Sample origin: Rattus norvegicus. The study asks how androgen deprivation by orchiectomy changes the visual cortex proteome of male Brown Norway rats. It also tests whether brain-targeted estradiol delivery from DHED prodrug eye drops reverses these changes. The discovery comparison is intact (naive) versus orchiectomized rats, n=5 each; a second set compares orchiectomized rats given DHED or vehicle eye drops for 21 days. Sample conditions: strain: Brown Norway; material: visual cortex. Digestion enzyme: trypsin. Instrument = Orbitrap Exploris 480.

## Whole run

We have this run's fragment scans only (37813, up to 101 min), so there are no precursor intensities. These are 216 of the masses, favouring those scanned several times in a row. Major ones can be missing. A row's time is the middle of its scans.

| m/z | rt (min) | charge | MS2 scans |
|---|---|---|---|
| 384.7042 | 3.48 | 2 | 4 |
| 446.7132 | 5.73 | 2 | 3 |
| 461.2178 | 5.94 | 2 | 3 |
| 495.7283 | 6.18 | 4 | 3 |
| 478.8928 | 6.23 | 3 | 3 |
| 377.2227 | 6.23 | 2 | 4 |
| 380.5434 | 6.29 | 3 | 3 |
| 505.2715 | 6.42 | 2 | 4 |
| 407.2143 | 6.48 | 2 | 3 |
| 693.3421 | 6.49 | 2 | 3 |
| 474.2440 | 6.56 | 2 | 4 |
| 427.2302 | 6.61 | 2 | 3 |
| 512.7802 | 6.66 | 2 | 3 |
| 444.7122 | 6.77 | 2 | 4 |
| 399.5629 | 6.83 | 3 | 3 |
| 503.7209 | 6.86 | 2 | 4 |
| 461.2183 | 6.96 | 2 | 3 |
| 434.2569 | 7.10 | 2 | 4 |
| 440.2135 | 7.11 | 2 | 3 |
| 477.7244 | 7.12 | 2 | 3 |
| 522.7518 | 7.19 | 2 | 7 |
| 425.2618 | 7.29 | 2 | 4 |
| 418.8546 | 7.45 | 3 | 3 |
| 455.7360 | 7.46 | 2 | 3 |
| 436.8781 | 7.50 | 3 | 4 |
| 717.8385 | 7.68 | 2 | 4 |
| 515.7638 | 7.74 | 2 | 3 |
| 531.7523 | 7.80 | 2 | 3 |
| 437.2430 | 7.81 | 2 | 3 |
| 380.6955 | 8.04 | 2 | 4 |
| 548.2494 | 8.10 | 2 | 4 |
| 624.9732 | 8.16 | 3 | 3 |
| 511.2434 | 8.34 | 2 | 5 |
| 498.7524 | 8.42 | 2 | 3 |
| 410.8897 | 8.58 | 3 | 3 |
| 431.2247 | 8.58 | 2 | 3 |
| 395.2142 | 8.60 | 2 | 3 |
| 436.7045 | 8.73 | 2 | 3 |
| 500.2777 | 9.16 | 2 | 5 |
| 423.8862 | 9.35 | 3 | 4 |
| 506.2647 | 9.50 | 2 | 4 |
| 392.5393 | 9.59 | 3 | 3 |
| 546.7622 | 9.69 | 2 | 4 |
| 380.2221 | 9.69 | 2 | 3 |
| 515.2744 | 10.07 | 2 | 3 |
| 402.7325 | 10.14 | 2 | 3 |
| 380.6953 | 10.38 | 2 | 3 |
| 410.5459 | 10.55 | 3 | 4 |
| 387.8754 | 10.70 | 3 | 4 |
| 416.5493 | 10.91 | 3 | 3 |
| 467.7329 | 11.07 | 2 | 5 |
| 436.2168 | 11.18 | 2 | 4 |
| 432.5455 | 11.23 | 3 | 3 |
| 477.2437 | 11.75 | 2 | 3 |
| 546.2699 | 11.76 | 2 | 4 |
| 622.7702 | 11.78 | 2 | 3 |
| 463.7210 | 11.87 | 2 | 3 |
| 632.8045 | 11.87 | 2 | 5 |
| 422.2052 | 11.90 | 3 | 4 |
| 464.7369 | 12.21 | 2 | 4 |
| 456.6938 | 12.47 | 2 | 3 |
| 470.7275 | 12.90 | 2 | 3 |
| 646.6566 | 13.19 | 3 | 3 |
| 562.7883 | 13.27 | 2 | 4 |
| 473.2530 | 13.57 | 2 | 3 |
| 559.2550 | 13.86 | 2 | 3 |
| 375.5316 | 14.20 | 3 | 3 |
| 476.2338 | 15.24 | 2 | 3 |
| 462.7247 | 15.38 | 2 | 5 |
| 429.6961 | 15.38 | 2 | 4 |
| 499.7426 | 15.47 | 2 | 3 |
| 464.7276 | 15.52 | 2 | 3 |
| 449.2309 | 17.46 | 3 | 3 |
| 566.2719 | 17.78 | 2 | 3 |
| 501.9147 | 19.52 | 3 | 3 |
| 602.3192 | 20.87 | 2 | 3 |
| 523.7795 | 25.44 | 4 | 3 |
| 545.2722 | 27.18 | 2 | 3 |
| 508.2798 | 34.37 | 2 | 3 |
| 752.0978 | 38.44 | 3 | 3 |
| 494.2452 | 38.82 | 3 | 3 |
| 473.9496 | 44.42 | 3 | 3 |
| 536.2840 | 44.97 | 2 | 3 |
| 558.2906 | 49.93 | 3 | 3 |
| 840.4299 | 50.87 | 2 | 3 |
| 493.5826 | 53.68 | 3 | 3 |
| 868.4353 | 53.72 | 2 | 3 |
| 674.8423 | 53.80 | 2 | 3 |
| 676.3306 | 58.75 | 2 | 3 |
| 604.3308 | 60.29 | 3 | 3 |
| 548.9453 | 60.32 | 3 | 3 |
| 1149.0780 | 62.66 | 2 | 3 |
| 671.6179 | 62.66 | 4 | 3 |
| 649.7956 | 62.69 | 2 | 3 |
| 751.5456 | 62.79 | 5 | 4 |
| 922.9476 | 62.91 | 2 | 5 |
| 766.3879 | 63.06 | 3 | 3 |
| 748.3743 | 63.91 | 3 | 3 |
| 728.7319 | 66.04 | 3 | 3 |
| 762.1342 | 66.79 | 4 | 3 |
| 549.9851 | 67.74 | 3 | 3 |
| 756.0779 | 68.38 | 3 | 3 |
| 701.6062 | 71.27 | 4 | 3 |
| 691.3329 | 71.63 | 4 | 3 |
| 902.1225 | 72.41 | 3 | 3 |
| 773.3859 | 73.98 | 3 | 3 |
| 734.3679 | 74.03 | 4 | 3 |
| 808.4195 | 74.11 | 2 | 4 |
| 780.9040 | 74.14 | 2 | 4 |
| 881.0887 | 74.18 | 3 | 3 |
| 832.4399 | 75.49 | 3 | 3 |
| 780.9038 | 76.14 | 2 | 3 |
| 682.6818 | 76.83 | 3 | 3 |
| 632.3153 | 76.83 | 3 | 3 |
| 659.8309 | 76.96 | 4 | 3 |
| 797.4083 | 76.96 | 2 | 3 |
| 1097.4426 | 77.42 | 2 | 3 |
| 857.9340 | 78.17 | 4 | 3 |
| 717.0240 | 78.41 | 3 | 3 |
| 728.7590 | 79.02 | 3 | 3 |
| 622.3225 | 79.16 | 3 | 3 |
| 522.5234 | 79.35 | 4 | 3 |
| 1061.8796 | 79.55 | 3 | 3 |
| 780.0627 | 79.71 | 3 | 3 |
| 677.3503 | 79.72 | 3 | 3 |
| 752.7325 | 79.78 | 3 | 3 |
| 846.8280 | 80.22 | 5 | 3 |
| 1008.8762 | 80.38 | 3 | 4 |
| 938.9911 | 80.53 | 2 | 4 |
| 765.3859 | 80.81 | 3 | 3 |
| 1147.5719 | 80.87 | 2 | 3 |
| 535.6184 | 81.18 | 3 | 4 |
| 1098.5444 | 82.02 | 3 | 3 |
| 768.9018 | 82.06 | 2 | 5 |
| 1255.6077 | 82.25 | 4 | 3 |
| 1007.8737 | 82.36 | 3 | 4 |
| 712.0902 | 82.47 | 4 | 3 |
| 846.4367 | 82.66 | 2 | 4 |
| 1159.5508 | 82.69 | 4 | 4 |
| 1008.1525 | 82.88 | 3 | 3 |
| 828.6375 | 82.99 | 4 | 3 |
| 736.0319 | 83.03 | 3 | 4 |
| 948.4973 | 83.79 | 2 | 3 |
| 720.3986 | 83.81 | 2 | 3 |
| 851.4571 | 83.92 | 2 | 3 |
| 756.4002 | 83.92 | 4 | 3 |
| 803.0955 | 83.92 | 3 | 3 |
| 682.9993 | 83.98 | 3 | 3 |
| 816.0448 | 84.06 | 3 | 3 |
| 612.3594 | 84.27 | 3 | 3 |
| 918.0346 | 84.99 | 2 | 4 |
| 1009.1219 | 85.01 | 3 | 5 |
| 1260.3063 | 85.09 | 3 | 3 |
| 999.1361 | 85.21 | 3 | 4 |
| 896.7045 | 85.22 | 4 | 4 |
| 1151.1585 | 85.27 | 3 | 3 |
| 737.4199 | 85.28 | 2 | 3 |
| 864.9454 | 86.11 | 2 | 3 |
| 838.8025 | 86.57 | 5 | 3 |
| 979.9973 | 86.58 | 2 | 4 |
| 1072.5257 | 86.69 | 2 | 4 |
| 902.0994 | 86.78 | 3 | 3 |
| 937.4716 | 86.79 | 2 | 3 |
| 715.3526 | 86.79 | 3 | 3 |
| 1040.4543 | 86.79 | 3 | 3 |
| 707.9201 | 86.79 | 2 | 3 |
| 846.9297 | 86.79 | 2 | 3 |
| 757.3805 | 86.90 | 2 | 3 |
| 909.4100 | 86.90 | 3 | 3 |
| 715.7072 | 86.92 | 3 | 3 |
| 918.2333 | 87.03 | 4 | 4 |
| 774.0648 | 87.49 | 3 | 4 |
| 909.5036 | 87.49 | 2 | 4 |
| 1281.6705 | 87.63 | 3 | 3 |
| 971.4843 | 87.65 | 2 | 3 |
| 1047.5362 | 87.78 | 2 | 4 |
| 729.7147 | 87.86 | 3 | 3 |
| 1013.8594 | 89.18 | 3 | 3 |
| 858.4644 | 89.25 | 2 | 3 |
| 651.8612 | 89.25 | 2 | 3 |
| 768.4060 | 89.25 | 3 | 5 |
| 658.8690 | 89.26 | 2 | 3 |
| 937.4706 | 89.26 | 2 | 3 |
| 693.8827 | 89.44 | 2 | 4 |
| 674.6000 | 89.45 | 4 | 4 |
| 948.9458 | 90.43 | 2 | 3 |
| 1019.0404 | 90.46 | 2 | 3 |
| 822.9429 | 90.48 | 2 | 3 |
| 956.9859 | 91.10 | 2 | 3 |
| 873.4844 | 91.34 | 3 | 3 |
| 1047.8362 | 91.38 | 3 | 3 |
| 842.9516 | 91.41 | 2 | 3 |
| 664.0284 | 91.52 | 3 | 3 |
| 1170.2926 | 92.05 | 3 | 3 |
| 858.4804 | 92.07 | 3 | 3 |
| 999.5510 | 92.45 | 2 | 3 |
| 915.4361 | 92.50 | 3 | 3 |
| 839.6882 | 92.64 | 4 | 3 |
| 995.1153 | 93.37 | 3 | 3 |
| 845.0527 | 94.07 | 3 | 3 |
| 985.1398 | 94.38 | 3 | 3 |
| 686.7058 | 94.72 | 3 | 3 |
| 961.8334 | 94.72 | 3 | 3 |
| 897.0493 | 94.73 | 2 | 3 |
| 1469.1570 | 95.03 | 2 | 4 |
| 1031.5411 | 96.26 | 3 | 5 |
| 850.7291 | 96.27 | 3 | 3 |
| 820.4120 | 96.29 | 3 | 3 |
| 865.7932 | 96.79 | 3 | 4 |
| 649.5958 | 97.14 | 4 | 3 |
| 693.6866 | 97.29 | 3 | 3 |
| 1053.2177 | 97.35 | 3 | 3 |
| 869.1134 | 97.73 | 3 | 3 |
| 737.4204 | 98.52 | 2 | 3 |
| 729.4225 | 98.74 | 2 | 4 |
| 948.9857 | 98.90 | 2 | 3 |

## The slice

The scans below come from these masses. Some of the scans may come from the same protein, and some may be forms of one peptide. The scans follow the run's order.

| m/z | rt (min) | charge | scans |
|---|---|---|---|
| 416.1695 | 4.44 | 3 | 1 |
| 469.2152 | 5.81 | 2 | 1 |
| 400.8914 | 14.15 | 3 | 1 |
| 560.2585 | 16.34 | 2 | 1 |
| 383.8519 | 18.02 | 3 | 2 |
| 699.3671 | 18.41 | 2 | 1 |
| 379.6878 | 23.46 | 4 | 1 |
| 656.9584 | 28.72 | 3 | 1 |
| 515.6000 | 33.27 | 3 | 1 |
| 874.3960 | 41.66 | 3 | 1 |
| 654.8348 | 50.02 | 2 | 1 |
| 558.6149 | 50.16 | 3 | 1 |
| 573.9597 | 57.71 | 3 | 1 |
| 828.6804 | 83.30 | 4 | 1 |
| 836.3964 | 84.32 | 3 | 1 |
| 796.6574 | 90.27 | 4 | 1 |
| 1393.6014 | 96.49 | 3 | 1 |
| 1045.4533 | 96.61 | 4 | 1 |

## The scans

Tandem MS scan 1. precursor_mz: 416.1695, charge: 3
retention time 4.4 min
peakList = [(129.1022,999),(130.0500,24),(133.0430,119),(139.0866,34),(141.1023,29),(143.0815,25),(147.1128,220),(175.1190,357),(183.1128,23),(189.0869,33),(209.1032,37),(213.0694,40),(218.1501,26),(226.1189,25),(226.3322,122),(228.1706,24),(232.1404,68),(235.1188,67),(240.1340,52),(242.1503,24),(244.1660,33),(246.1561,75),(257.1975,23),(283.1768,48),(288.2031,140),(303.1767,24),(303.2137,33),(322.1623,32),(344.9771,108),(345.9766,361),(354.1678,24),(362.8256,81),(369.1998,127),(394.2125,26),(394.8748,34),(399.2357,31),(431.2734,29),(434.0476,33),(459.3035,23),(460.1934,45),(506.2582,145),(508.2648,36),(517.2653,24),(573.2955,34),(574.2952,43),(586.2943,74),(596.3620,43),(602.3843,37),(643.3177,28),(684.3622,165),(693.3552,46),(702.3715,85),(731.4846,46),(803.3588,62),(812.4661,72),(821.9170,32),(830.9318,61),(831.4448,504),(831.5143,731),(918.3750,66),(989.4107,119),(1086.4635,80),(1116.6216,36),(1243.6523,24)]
Fragment assignments: 133.0430 a1, 175.1190 y1, 232.1404 y2, 322.1623 y5++, 362.8256 y9+++, 369.1998 y3, 506.2582 y4, 643.3177 y5, 918.3750 y7, 989.4107 y8, 1086.4635 y9
Assignment: C(cam)PADC(cam)HHHGR
Assignment confidence: 99%
Runners-up: none close
Source protein: Tenascin (Tnc, A0A8I6ARC1)

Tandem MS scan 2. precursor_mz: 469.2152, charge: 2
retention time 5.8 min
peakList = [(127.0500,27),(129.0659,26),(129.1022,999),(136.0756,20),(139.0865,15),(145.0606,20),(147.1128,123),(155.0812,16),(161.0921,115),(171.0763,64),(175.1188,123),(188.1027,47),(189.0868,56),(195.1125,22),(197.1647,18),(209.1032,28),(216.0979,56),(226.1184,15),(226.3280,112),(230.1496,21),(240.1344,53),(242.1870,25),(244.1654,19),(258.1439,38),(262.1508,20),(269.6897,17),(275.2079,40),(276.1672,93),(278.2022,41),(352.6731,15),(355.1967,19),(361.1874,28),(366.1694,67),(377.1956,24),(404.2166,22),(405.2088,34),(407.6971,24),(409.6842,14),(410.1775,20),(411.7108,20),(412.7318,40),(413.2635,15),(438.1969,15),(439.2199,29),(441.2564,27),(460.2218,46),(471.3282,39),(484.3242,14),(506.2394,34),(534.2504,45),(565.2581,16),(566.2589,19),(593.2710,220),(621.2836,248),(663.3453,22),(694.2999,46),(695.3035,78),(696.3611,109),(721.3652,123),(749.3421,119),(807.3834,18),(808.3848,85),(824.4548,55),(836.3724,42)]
Fragment assignments: 161.0921 a2, 171.0763 b2-H2O, 175.1188 y1, 189.0868 b2, 276.1672 y2, 366.1694 y6-H2O++, 405.2088 y3, 409.6842 y7-H2O++, 410.1775 y7-NH3++, 534.2504 y4, 621.2836 y5, 749.3421 y6, 836.3724 y7
Assignment: TSQSEETR
Assignment confidence: 99%
Runners-up: none close
Source protein: Calcium/calmodulin-dependent protein kinase type II subunit beta (Camk2b, P08413) (or a close relative)

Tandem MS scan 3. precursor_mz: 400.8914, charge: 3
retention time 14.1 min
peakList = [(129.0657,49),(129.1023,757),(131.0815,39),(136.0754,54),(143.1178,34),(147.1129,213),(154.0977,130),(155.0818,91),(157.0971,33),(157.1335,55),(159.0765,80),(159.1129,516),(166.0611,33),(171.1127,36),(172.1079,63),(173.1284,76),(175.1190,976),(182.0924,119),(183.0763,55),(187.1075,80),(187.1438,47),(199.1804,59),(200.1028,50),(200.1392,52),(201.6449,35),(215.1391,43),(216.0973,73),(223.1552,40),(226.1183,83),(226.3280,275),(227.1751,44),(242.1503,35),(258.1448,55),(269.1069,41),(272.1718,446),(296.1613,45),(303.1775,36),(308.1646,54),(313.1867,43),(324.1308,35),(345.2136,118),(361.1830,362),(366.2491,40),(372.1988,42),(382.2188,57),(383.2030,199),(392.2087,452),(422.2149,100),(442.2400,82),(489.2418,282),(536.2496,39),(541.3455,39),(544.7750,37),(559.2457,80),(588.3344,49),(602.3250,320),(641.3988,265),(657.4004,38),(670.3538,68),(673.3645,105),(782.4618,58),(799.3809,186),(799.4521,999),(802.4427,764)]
Fragment assignments: 129.1023 y1-H2O, 147.1129 y1, 159.1129 a2, 187.1075 b2, 258.1448 b3, 345.2136 y3, 641.3988 y6
Assignment: SVASSQPAKPTK
Assignment confidence: 90%
Runners-up: none close
Source protein: Tight junction protein ZO-1 (Tjp1, A0A0G2K2P5)

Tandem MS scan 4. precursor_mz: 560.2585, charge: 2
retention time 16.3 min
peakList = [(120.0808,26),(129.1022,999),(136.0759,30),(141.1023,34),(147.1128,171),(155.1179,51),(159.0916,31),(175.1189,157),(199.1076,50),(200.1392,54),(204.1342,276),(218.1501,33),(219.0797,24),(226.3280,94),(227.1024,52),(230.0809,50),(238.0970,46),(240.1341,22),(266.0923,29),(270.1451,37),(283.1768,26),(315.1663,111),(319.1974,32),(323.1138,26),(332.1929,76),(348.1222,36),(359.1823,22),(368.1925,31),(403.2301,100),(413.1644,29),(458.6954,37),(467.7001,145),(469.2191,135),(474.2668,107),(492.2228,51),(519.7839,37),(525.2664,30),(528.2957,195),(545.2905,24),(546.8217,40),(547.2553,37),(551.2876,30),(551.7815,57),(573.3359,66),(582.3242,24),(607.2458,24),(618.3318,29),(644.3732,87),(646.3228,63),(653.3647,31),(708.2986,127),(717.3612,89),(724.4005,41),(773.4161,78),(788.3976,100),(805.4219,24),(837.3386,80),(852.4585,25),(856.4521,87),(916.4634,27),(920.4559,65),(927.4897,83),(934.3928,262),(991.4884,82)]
Fragment assignments: 175.1189 y1, 283.1768 b3, 458.6954 y8-H2O++, 467.7001 y8++, 492.2228 y4, 607.2458 y5, 708.2986 y6, 837.3386 y7, 934.3928 y8
Assignment: GKPETDAMDR
Assignment confidence: 99%
Runners-up: none close
Source protein: Tight junction protein ZO-1 (Tjp1, A0A0G2K2P5)
Probably mixed in: KAM(ox)EAVAAQGK/2 at m/z 560.29, with 147.1128 y1, 200.1392 b2, 204.1342 y2, 332.1929 y3, 403.2301 y4, 474.2668 y5, 547.2553 b5, 573.3359 y6, 644.3732 y7, 646.3228 b6, 717.3612 b7, 773.4161 y8, 788.3976 b8, 920.4559 y9, 991.4884 y10

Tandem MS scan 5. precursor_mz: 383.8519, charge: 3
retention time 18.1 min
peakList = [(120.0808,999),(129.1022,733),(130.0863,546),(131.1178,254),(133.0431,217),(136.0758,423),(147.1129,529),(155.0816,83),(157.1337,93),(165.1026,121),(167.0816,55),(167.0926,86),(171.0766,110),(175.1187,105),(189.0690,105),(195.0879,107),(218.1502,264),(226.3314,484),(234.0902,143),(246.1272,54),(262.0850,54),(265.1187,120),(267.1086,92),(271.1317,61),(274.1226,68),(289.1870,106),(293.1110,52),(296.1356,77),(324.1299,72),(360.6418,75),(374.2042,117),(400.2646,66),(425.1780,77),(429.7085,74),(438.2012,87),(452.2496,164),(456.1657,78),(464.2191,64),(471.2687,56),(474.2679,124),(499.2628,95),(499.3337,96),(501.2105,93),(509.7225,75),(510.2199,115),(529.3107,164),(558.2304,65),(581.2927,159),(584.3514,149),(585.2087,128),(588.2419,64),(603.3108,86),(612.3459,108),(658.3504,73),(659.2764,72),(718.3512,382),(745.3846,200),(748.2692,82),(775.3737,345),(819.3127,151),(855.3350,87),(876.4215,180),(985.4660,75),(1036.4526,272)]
Fragment assignments: 129.1022 y1-H2O, 130.0863 y1-NH3, 133.0431 immonium C(cam), 136.0758 immonium Y, 147.1129 y1, 218.1502 y2, 246.1272 a2, 274.1226 b2, 289.1870 y3, 296.1356 int TGH, 324.1299 int GHE, 425.1780 int TGHE, 429.7085 y8-H2O++, 452.2496 y4, 456.1657 int C(cam)TGH, 501.2105 int HEYA, 509.7225 y9-H2O++, 510.2199 y9-NH3++, 581.2927 y5, 718.3512 y6, 775.3737 y7, 876.4215 y8, 1036.4526 y9
Assignment: LC(cam)TGHEYAAK
Assignment confidence: 99%
Runners-up: none close
Source protein: Calcium/calmodulin-dependent protein kinase type II subunit beta (Camk2b, P08413)

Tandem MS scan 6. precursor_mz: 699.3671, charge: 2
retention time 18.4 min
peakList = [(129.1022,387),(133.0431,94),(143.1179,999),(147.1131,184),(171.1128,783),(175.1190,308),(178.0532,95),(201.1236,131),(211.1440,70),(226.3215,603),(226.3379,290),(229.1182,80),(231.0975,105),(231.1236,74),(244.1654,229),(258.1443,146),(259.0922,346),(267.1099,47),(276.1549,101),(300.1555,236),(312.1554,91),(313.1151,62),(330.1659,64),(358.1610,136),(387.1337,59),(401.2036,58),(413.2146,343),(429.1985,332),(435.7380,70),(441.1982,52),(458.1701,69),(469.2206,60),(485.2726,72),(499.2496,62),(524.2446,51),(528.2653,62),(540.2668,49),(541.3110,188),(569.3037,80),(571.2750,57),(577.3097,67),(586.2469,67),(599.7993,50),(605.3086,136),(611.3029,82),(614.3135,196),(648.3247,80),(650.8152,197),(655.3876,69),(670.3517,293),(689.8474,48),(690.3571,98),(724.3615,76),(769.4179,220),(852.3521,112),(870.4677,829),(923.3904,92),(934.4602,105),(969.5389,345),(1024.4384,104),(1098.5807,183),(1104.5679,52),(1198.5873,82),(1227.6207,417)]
Fragment assignments: 129.1022 y1-H2O, 143.1179 a2, 147.1131 y1, 171.1128 b2, 201.1236 int VT, 229.1182 int VE, 231.0975 int EE-CO, 258.1443 y2-H2O, 259.0922 int EE, 267.1099 int HE, 276.1549 y2, 300.1555 b3, 312.1554 int EVT-H2O, 330.1659 int EVT, 358.1610 int VEE, 401.2036 a4, 413.2146 y3, 429.1985 b4, 435.7380 y7++, 485.2726 y8++, 524.2446 int EKHE, 528.2653 b5, 541.3110 y4, 605.3086 y10-H2O++, 611.3029 b6-H2O, 614.3135 y10++, 670.3517 y5, 690.3571 precursor-H2O++, 769.4179 y6, 870.4677 y7, 969.5389 y8, 1098.5807 y9, 1104.5679 b10-H2O, 1227.6207 y10
Assignment: AVEEVTVEKHEK
Assignment confidence: 99%
Runners-up: none close
Source protein: Tight junction protein ZO-1 (Tjp1, A0A0G2K2P5)

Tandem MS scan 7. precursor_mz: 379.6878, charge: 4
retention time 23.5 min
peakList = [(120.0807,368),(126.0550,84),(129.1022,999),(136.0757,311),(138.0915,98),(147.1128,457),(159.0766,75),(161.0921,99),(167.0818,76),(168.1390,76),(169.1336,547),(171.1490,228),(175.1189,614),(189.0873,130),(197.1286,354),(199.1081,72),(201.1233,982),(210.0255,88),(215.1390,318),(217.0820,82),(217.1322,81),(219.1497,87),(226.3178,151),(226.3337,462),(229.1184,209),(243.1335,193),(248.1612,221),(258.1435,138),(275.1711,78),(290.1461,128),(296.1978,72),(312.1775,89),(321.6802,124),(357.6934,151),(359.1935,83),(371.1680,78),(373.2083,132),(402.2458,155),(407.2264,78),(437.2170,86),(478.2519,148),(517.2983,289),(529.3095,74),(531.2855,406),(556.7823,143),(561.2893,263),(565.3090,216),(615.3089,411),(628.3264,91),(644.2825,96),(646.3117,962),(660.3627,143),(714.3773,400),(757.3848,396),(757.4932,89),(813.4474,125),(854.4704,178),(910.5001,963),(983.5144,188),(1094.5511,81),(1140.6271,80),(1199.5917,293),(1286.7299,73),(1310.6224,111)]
Compared with scan 2, the neutral mass is about 578.31 Da heavier. The peaks in common include that scan's b2 and y1. Moved by the same mass: that scan's y2 to 854.4704 (y6 here), y3 to 983.5144 (y7 here), y5 to 1199.5917 (y9 here).
Fragment assignments: 161.0921 a2, 175.1189 y1, 189.0873 b2, 312.1775 y2, 556.7823 y8++, 854.4704 y6, 983.5144 y7, 1094.5511 y8-H2O, 1199.5917 y9, 1310.6224 y10-NH3
Assignment: TSQSEETRVWHR
Assignment confidence: 90%
Runners-up: none close
Source protein: Calcium/calmodulin-dependent protein kinase type II subunit beta (Camk2b, P08413) (or a close relative)

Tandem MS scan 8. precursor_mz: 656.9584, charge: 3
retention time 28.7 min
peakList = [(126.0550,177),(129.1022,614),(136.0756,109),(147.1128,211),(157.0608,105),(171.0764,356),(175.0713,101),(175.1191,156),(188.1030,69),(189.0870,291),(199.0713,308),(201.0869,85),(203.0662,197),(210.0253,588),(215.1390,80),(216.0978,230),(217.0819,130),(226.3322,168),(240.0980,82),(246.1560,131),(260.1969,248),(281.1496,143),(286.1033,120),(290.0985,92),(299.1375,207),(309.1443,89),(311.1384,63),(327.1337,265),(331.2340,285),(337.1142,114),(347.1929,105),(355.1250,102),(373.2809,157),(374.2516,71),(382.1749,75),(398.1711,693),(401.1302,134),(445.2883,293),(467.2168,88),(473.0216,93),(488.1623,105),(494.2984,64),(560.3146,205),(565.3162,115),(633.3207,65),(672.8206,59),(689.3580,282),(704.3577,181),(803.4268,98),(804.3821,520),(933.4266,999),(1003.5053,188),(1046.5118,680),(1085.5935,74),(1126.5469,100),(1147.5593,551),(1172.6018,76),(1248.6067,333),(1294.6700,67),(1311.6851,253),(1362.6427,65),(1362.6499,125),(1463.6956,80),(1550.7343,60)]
Fragment assignments: 157.0608 int SS-H2O, 175.0713 int SS, 175.1191 y1, 188.1030 int TN-CO, 189.0870 a2, 199.0713 b2-H2O, 203.0662 int SD, 215.1390 int TI, 216.0978 int TN, 217.0819 b2, 246.1560 y2, 286.1033 b3-H2O, 290.0985 int SSD, 374.2516 y3, 401.1302 b4-H2O, 445.2883 y4, 467.2168 y8++, 488.1623 b5-H2O, 560.3146 y5, 672.8206 y12-H2O++, 689.3580 y6, 804.3821 y7, 933.4266 y8, 1046.5118 y9, 1147.5593 y10, 1248.6067 y11, 1362.6499 y12, 1463.6956 y13, 1550.7343 y14
Assignment: ESSDSTNTTIEDEDAKAR
Assignment confidence: 99%
Runners-up: none close
Source protein: Calcium/calmodulin-dependent protein kinase type II subunit beta (Camk2b, P08413)

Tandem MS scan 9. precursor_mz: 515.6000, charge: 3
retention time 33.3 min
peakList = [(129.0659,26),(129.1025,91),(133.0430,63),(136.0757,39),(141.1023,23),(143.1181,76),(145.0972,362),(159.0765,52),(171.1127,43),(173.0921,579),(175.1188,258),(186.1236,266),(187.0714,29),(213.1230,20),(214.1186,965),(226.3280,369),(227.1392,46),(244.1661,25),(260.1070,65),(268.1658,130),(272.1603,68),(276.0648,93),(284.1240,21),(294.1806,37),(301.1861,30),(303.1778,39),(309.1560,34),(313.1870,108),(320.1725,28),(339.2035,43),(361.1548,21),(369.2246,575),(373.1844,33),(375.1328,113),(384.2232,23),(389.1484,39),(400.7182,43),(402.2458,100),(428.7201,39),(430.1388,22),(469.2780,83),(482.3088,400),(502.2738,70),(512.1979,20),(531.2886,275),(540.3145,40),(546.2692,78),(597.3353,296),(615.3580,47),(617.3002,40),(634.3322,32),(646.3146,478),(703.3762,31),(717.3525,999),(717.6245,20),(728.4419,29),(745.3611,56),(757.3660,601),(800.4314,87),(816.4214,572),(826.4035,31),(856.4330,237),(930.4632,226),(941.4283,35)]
Fragment assignments: 129.1025 y1-H2O, 136.0757 immonium Y, 227.1392 y2-NH3, 244.1661 y2, 301.1861 y3, 309.1560 b5++, 320.1725 b2, 373.1844 b6++, 400.7182 y8++, 469.2780 y5, 540.3145 y6, 546.2692 b4, 617.3002 b5, 703.3762 y7, 745.3611 b6, 800.4314 y8
Assignment: YRPEAQPYAPAGPK
Assignment confidence: 90%
Runners-up: none close
Source protein: Tight junction protein ZO-1 (Tjp1, A0A0G2K2P5)
Probably mixed in: TAVC(cam)DIPPR/2 at m/z 514.76, with 173.0921 b2, 175.1188 y1, 272.1603 b3, 369.2246 y3, 482.3088 y4, 597.3353 y5, 757.3660 y6, 856.4330 y7

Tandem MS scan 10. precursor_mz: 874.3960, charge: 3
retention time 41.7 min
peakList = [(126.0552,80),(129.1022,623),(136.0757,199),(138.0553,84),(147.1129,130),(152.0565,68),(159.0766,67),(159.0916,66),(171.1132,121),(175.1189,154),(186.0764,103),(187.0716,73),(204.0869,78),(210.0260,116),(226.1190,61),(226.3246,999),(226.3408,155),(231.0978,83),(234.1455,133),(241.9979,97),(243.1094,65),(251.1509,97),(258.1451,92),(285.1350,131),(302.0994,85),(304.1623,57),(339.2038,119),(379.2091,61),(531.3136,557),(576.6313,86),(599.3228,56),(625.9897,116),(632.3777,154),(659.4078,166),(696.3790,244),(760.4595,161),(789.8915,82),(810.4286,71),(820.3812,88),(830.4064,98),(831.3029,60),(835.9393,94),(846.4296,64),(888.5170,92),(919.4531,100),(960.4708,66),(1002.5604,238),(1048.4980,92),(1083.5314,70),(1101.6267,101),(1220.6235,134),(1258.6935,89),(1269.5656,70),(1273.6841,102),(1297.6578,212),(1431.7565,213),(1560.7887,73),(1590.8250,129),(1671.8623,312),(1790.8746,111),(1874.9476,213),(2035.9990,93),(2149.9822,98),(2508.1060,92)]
Fragment assignments: 129.1022 y1-H2O, 147.1129 y1, 171.1132 b2, 234.1455 y2, 258.1451 a3, 302.0994 int DGE, 531.3136 y5, 659.4078 y6, 760.4595 y7, 831.3029 b8, 888.5170 y8, 960.4708 y18++, 1002.5604 y9, 1101.6267 y10, 1273.6841 y12, 1431.7565 y14, 1560.7887 y15, 1790.8746 y17, 2149.9822 y20, 2508.1060 y24
Assignment: IGDGEDDETEEGTGDVNQTKPSLSK
Assignment confidence: 99%
Runners-up: none close
Source protein: C-Jun-amino-terminal kinase-interacting protein 3 (Mapk8ip3, E9PSK7)

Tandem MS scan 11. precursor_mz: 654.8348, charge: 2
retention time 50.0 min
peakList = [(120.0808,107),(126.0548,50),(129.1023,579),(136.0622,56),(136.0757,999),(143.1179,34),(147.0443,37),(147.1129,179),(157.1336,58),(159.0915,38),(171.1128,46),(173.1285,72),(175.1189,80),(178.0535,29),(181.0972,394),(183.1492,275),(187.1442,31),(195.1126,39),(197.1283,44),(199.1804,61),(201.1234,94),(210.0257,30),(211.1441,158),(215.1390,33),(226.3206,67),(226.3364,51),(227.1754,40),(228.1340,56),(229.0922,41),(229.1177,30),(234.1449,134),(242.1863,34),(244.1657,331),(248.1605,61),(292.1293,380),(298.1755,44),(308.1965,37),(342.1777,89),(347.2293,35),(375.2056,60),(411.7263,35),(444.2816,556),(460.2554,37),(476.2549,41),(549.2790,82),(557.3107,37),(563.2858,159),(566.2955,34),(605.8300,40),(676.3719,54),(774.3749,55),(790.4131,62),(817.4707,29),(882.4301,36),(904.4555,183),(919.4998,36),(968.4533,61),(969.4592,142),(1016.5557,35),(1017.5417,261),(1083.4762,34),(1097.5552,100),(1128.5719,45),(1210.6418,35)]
Fragment assignments: 129.1023 y1-H2O, 136.0757 immonium Y, 147.1129 y1, 244.1657 y2, 292.1293 b2, 342.1777 int INN, 375.2056 y3, 476.2549 y4, 563.2858 y5, 676.3719 y6, 790.4131 y7, 904.4555 y8, 1017.5417 y9, 1128.5719 y10-NH3
Assignment: YQINNISTMPK
Assignment confidence: 99%
Runners-up: none close
Source protein: Tight junction protein ZO-1 (Tjp1, A0A0G2K2P5)

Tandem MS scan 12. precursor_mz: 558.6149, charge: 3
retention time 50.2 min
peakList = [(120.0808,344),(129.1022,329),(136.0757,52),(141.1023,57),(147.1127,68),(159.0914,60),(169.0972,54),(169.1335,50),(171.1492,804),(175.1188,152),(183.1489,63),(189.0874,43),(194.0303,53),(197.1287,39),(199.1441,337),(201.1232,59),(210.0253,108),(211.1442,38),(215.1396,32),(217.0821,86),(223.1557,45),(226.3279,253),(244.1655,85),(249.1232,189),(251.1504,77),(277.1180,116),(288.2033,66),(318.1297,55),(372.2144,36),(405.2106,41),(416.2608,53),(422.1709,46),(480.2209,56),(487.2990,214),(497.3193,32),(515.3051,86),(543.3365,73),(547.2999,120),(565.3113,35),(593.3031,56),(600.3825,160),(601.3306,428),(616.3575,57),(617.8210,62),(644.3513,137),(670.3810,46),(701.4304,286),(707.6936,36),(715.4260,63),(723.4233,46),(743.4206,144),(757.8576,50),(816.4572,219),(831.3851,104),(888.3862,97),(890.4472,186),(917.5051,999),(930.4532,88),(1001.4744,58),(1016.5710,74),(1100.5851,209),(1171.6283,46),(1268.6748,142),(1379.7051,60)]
Fragment assignments: 120.0808 immonium F, 136.0757 immonium Y, 175.1188 y1, 249.1232 a2, 277.1180 b2, 515.3051 y4, 890.4472 y7, 1100.5851 y9, 1171.6283 y10, 1268.6748 y11, 1379.7051 y12-H2O
Assignment: FEEPAPLPYDSRPR
Assignment confidence: 99%
Runners-up: none close
Source protein: Tight junction protein ZO-1 (Tjp1, A0A0G2K2P5)
Probably mixed in: VVTDTLAQIR/2 at m/z 558.32, with 199.1441 b2, 288.2033 y2, 416.2608 y3, 487.2990 y4, 600.3825 y5, 701.4304 y6, 816.4572 y7, 917.5051 y8, 1016.5710 y9

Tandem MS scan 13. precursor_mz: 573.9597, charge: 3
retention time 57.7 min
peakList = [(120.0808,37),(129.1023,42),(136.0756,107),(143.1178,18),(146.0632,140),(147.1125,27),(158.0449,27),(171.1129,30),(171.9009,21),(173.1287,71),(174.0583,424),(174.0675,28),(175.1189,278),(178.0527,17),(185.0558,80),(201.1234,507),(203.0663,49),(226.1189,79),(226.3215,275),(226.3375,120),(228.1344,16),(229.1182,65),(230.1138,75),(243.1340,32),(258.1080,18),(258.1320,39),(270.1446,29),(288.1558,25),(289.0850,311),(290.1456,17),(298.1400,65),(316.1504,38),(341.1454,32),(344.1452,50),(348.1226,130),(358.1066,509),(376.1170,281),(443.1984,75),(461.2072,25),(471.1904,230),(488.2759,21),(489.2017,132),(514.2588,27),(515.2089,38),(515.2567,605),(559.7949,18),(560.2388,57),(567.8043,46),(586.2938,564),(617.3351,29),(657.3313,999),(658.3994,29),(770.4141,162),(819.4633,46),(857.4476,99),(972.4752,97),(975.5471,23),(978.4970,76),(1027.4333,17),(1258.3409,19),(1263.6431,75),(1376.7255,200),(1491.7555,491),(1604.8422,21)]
Fragment assignments: -
Assignment: none found

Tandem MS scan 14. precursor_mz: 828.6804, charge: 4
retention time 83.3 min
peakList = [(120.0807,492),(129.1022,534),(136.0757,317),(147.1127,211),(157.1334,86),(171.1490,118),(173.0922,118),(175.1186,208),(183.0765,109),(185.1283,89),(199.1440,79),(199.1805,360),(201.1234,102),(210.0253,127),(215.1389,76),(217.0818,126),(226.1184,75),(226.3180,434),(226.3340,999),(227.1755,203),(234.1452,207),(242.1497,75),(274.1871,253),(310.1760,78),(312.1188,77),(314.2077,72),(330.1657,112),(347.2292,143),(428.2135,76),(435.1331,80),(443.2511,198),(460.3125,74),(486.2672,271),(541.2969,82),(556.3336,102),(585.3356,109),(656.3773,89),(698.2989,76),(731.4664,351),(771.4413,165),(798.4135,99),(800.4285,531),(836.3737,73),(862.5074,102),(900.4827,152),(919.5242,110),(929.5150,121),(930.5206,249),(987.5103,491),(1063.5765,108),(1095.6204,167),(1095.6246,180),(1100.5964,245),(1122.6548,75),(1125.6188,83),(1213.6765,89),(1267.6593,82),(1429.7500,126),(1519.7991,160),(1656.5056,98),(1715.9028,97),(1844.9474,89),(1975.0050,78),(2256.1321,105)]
Fragment assignments: 120.0807 immonium F, 129.1022 y1-H2O, 147.1127 y1, 171.1490 a2, 199.1440 b2, 310.1760 b3-H2O, 656.3773 y5, 987.5103 b17++, 1095.6204 y9, 1125.6188 b10, 1267.6593 y11, 1519.7991 b13, 1715.9028 b15, 1844.9474 b16
Assignment: VVEKDNDVLLHWAPVEEAGDPTQIFFSKK
Assignment confidence: 90%
Runners-up: none close
Source protein: TBC1 domain family member 17 (Tbc1d17, A6JAS9)
Probably mixed in: LISEILSESVVPDVR/2 at m/z 828.46, with 175.1186 y1, 227.1755 b2, 274.1871 y2, 314.2077 b3, 443.2511 b4, 486.2672 y4, 556.3336 b5, 585.3356 y5, 771.4413 y7, 900.4827 y8, 1100.5964 y10, 1213.6765 y11, 1429.7500 y13

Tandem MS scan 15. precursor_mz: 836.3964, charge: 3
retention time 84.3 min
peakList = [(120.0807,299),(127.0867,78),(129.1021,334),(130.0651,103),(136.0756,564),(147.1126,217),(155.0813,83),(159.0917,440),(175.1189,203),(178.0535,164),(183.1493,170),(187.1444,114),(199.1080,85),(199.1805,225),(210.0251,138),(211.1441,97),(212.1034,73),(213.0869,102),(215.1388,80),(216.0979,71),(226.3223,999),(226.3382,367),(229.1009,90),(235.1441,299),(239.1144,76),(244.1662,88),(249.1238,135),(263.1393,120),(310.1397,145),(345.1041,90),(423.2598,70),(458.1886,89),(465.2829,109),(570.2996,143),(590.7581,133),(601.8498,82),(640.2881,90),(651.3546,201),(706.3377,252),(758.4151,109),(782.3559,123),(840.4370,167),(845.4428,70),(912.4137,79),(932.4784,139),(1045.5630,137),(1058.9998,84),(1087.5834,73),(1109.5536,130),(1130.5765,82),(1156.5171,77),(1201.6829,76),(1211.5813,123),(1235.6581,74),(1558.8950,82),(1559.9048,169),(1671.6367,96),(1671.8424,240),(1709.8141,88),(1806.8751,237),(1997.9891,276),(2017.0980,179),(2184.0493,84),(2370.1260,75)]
Fragment assignments: 120.0807 immonium F, 129.1021 y1-H2O, 136.0756 immonium Y, 147.1126 y1, 159.0917 immonium W, 235.1441 a2, 263.1393 b2, 310.1397 int PPD, 423.2598 y3, 651.3546 y5, 1130.5765 y9, 1709.8141 y14, 1806.8751 y15
Assignment: VYEPPDPPGYFDGHVWPMYLK
Assignment confidence: 90%
Runners-up: none close
Source protein: Nicotinamide riboside kinase 1 (Nmrk1, Q6AY91)

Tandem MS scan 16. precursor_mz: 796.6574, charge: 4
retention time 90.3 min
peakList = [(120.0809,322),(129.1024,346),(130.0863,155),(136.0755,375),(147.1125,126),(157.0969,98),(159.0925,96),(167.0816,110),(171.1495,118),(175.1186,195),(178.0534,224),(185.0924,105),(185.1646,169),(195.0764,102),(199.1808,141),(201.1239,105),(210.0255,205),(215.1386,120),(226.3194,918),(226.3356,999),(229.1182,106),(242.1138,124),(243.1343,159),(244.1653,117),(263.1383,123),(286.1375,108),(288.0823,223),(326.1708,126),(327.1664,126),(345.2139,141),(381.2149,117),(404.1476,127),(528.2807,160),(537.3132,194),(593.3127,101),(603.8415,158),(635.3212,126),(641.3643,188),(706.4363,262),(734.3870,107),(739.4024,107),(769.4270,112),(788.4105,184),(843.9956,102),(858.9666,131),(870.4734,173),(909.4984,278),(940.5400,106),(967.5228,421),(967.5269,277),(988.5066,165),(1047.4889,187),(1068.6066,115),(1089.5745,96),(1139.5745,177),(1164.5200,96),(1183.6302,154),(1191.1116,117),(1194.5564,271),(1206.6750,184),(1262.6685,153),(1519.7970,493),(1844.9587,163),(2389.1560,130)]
Relative to scan 14, this peptide measures about 128.09 Da lighter. Recurring here: scan 14's b13, b16 and y1. Moved by the same mass: scan 14's y5 to 528.2807 (y4 here), y9 to 967.5228 (y8 here), y11 to 1139.5745 (y10 here).
Fragment assignments: 120.0809 immonium F, 129.1024 y1-H2O, 130.0863 y1-NH3, 147.1125 y1, 159.0925 immonium W, 171.1495 a2, 326.1708 int PVE, 327.1664 int PTQ, 381.2149 y3, 528.2807 y4, 641.3643 y5, 734.3870 int PTQIFF, 769.4270 y6, 870.4734 y7, 967.5228 y8, 1139.5745 y10, 1183.6302 y21-H2O++, 1262.6685 b11, 1519.7970 b13, 1844.9587 b16
Assignment: VVEKDNDVLLHWAPVEEAGDPTQIFFSK
Assignment confidence: 90%
Runners-up: none close
Source protein: TBC1 domain family member 17 (Tbc1d17, A6JAS9)

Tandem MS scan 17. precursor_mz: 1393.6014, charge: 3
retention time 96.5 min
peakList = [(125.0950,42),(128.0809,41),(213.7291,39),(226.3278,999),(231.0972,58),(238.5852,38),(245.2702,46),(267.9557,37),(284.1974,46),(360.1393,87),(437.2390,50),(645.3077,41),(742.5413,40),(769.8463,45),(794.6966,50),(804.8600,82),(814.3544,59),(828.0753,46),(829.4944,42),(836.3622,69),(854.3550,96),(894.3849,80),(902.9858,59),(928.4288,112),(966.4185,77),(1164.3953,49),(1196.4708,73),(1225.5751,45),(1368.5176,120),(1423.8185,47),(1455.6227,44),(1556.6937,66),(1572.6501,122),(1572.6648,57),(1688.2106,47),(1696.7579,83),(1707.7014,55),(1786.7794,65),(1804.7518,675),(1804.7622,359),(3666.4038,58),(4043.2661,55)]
Fragment assignments: 284.1974 b3, 360.1393 int TEE, 437.2390 int PPLE, 854.3550 y15++, 928.4288 b9, 966.4185 y8, 1196.4708 y10, 1368.5176 y12, 1556.6937 b15, 1696.7579 b17-H2O, 1707.7014 y15, 1804.7518 y16
Assignment: LGLGIDEDDPTVDDTSAAVTEEMPPLEGDDDTSRMEEVD
Assignment confidence: 90%
Runners-up: none close
Source protein: Heat shock protein HSP 90-alpha (Hsp90aa1, P82995)

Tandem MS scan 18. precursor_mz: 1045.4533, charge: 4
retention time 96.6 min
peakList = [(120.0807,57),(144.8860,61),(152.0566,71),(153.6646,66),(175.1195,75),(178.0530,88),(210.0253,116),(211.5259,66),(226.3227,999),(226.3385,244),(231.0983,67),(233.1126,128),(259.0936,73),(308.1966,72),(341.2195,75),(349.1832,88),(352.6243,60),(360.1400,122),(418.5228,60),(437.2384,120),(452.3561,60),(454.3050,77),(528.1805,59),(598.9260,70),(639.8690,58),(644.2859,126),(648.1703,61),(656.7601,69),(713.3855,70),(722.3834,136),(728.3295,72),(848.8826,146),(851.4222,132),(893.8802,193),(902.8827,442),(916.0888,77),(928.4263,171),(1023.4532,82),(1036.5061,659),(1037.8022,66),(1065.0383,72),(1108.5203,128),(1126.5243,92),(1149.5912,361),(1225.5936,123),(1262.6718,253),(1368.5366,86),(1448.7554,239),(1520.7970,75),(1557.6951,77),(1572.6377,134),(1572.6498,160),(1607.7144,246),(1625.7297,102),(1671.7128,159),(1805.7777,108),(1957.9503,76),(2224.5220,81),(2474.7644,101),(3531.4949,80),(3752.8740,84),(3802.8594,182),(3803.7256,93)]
Fragment assignments: 233.1126 y2, 341.2195 b4, 454.3050 b5, 893.8802 y16-H2O++, 902.8827 y16++, 928.4263 b9, 1108.5203 b11-H2O, 1126.5243 b11, 1225.5936 b12, 1368.5366 y12, 1625.7297 b16-H2O
Assignment: LGLGIDEDDPTVDDTSAAVTEEMPPLEGDDDTSRMEEVD
Assignment confidence: 60%
Runners-up: none close
Source protein: Heat shock protein HSP 90-alpha (Hsp90aa1, P82995), if the peptide is right

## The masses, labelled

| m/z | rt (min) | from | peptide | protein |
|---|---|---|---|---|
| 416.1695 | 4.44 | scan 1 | C(cam)PADC(cam)HHHGR | Tnc |
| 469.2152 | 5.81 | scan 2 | TSQSEETR | Camk2b (or a close relative) |
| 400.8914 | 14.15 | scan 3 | SVASSQPAKPTK | Tjp1 |
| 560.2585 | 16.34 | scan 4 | GKPETDAMDR | Tjp1 |
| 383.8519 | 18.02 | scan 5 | LC(cam)TGHEYAAK | Camk2b |
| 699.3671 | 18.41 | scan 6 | AVEEVTVEKHEK | Tjp1 |
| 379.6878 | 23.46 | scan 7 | TSQSEETRVWHR | Camk2b (or a close relative) |
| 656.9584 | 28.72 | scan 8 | ESSDSTNTTIEDEDAKAR | Camk2b |
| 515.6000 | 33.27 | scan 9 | YRPEAQPYAPAGPK | Tjp1 |
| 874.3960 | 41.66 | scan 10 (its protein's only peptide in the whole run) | IGDGEDDETEEGTGDVNQTKPSLSK | Mapk8ip3 (rests on one peptide) |
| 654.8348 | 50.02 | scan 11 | YQINNISTMPK | Tjp1 |
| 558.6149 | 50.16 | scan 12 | FEEPAPLPYDSRPR | Tjp1 |
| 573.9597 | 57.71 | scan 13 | not assigned | - |
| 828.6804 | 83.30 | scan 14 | VVEKDNDVLLHWAPVEEAGDPTQIFFSKK | Tbc1d17 |
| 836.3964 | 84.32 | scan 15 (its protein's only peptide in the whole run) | VYEPPDPPGYFDGHVWPMYLK | Nmrk1 (rests on one peptide) |
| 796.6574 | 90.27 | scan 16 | VVEKDNDVLLHWAPVEEAGDPTQIFFSK | Tbc1d17 |
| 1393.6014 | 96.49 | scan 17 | LGLGIDEDDPTVDDTSAAVTEEMPPLEGDDDTSRMEEVD | Hsp90aa1 |
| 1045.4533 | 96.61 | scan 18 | LGLGIDEDDPTVDDTSAAVTEEMPPLEGDDDTSRMEEVD (uncertain) | Hsp90aa1, if the peptide is right |

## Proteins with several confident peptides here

- Scans 2, 5, 7 and 8: 4 peptides of Calcium/calmodulin-dependent protein kinase type II subunit beta (Camk2b, P08413). These scans cover residues 34-43, 393-410 and 510-521 of its 542 residues. 2 of the peptides could also come from a close relative.
- Scans 3, 4, 6, 9, 11 and 12: 6 peptides of Tight junction protein ZO-1 (Tjp1, A0A0G2K2P5). These scans cover residues 175-186, 366-377, 1131-1144, 1170-1183, 1401-1410 and 1599-1609 of its 1765 residues.
- Scans 14 and 16: 2 peptides of TBC1 domain family member 17 (Tbc1d17, A6JAS9). These scans cover residues 37-65 of its 646 residues.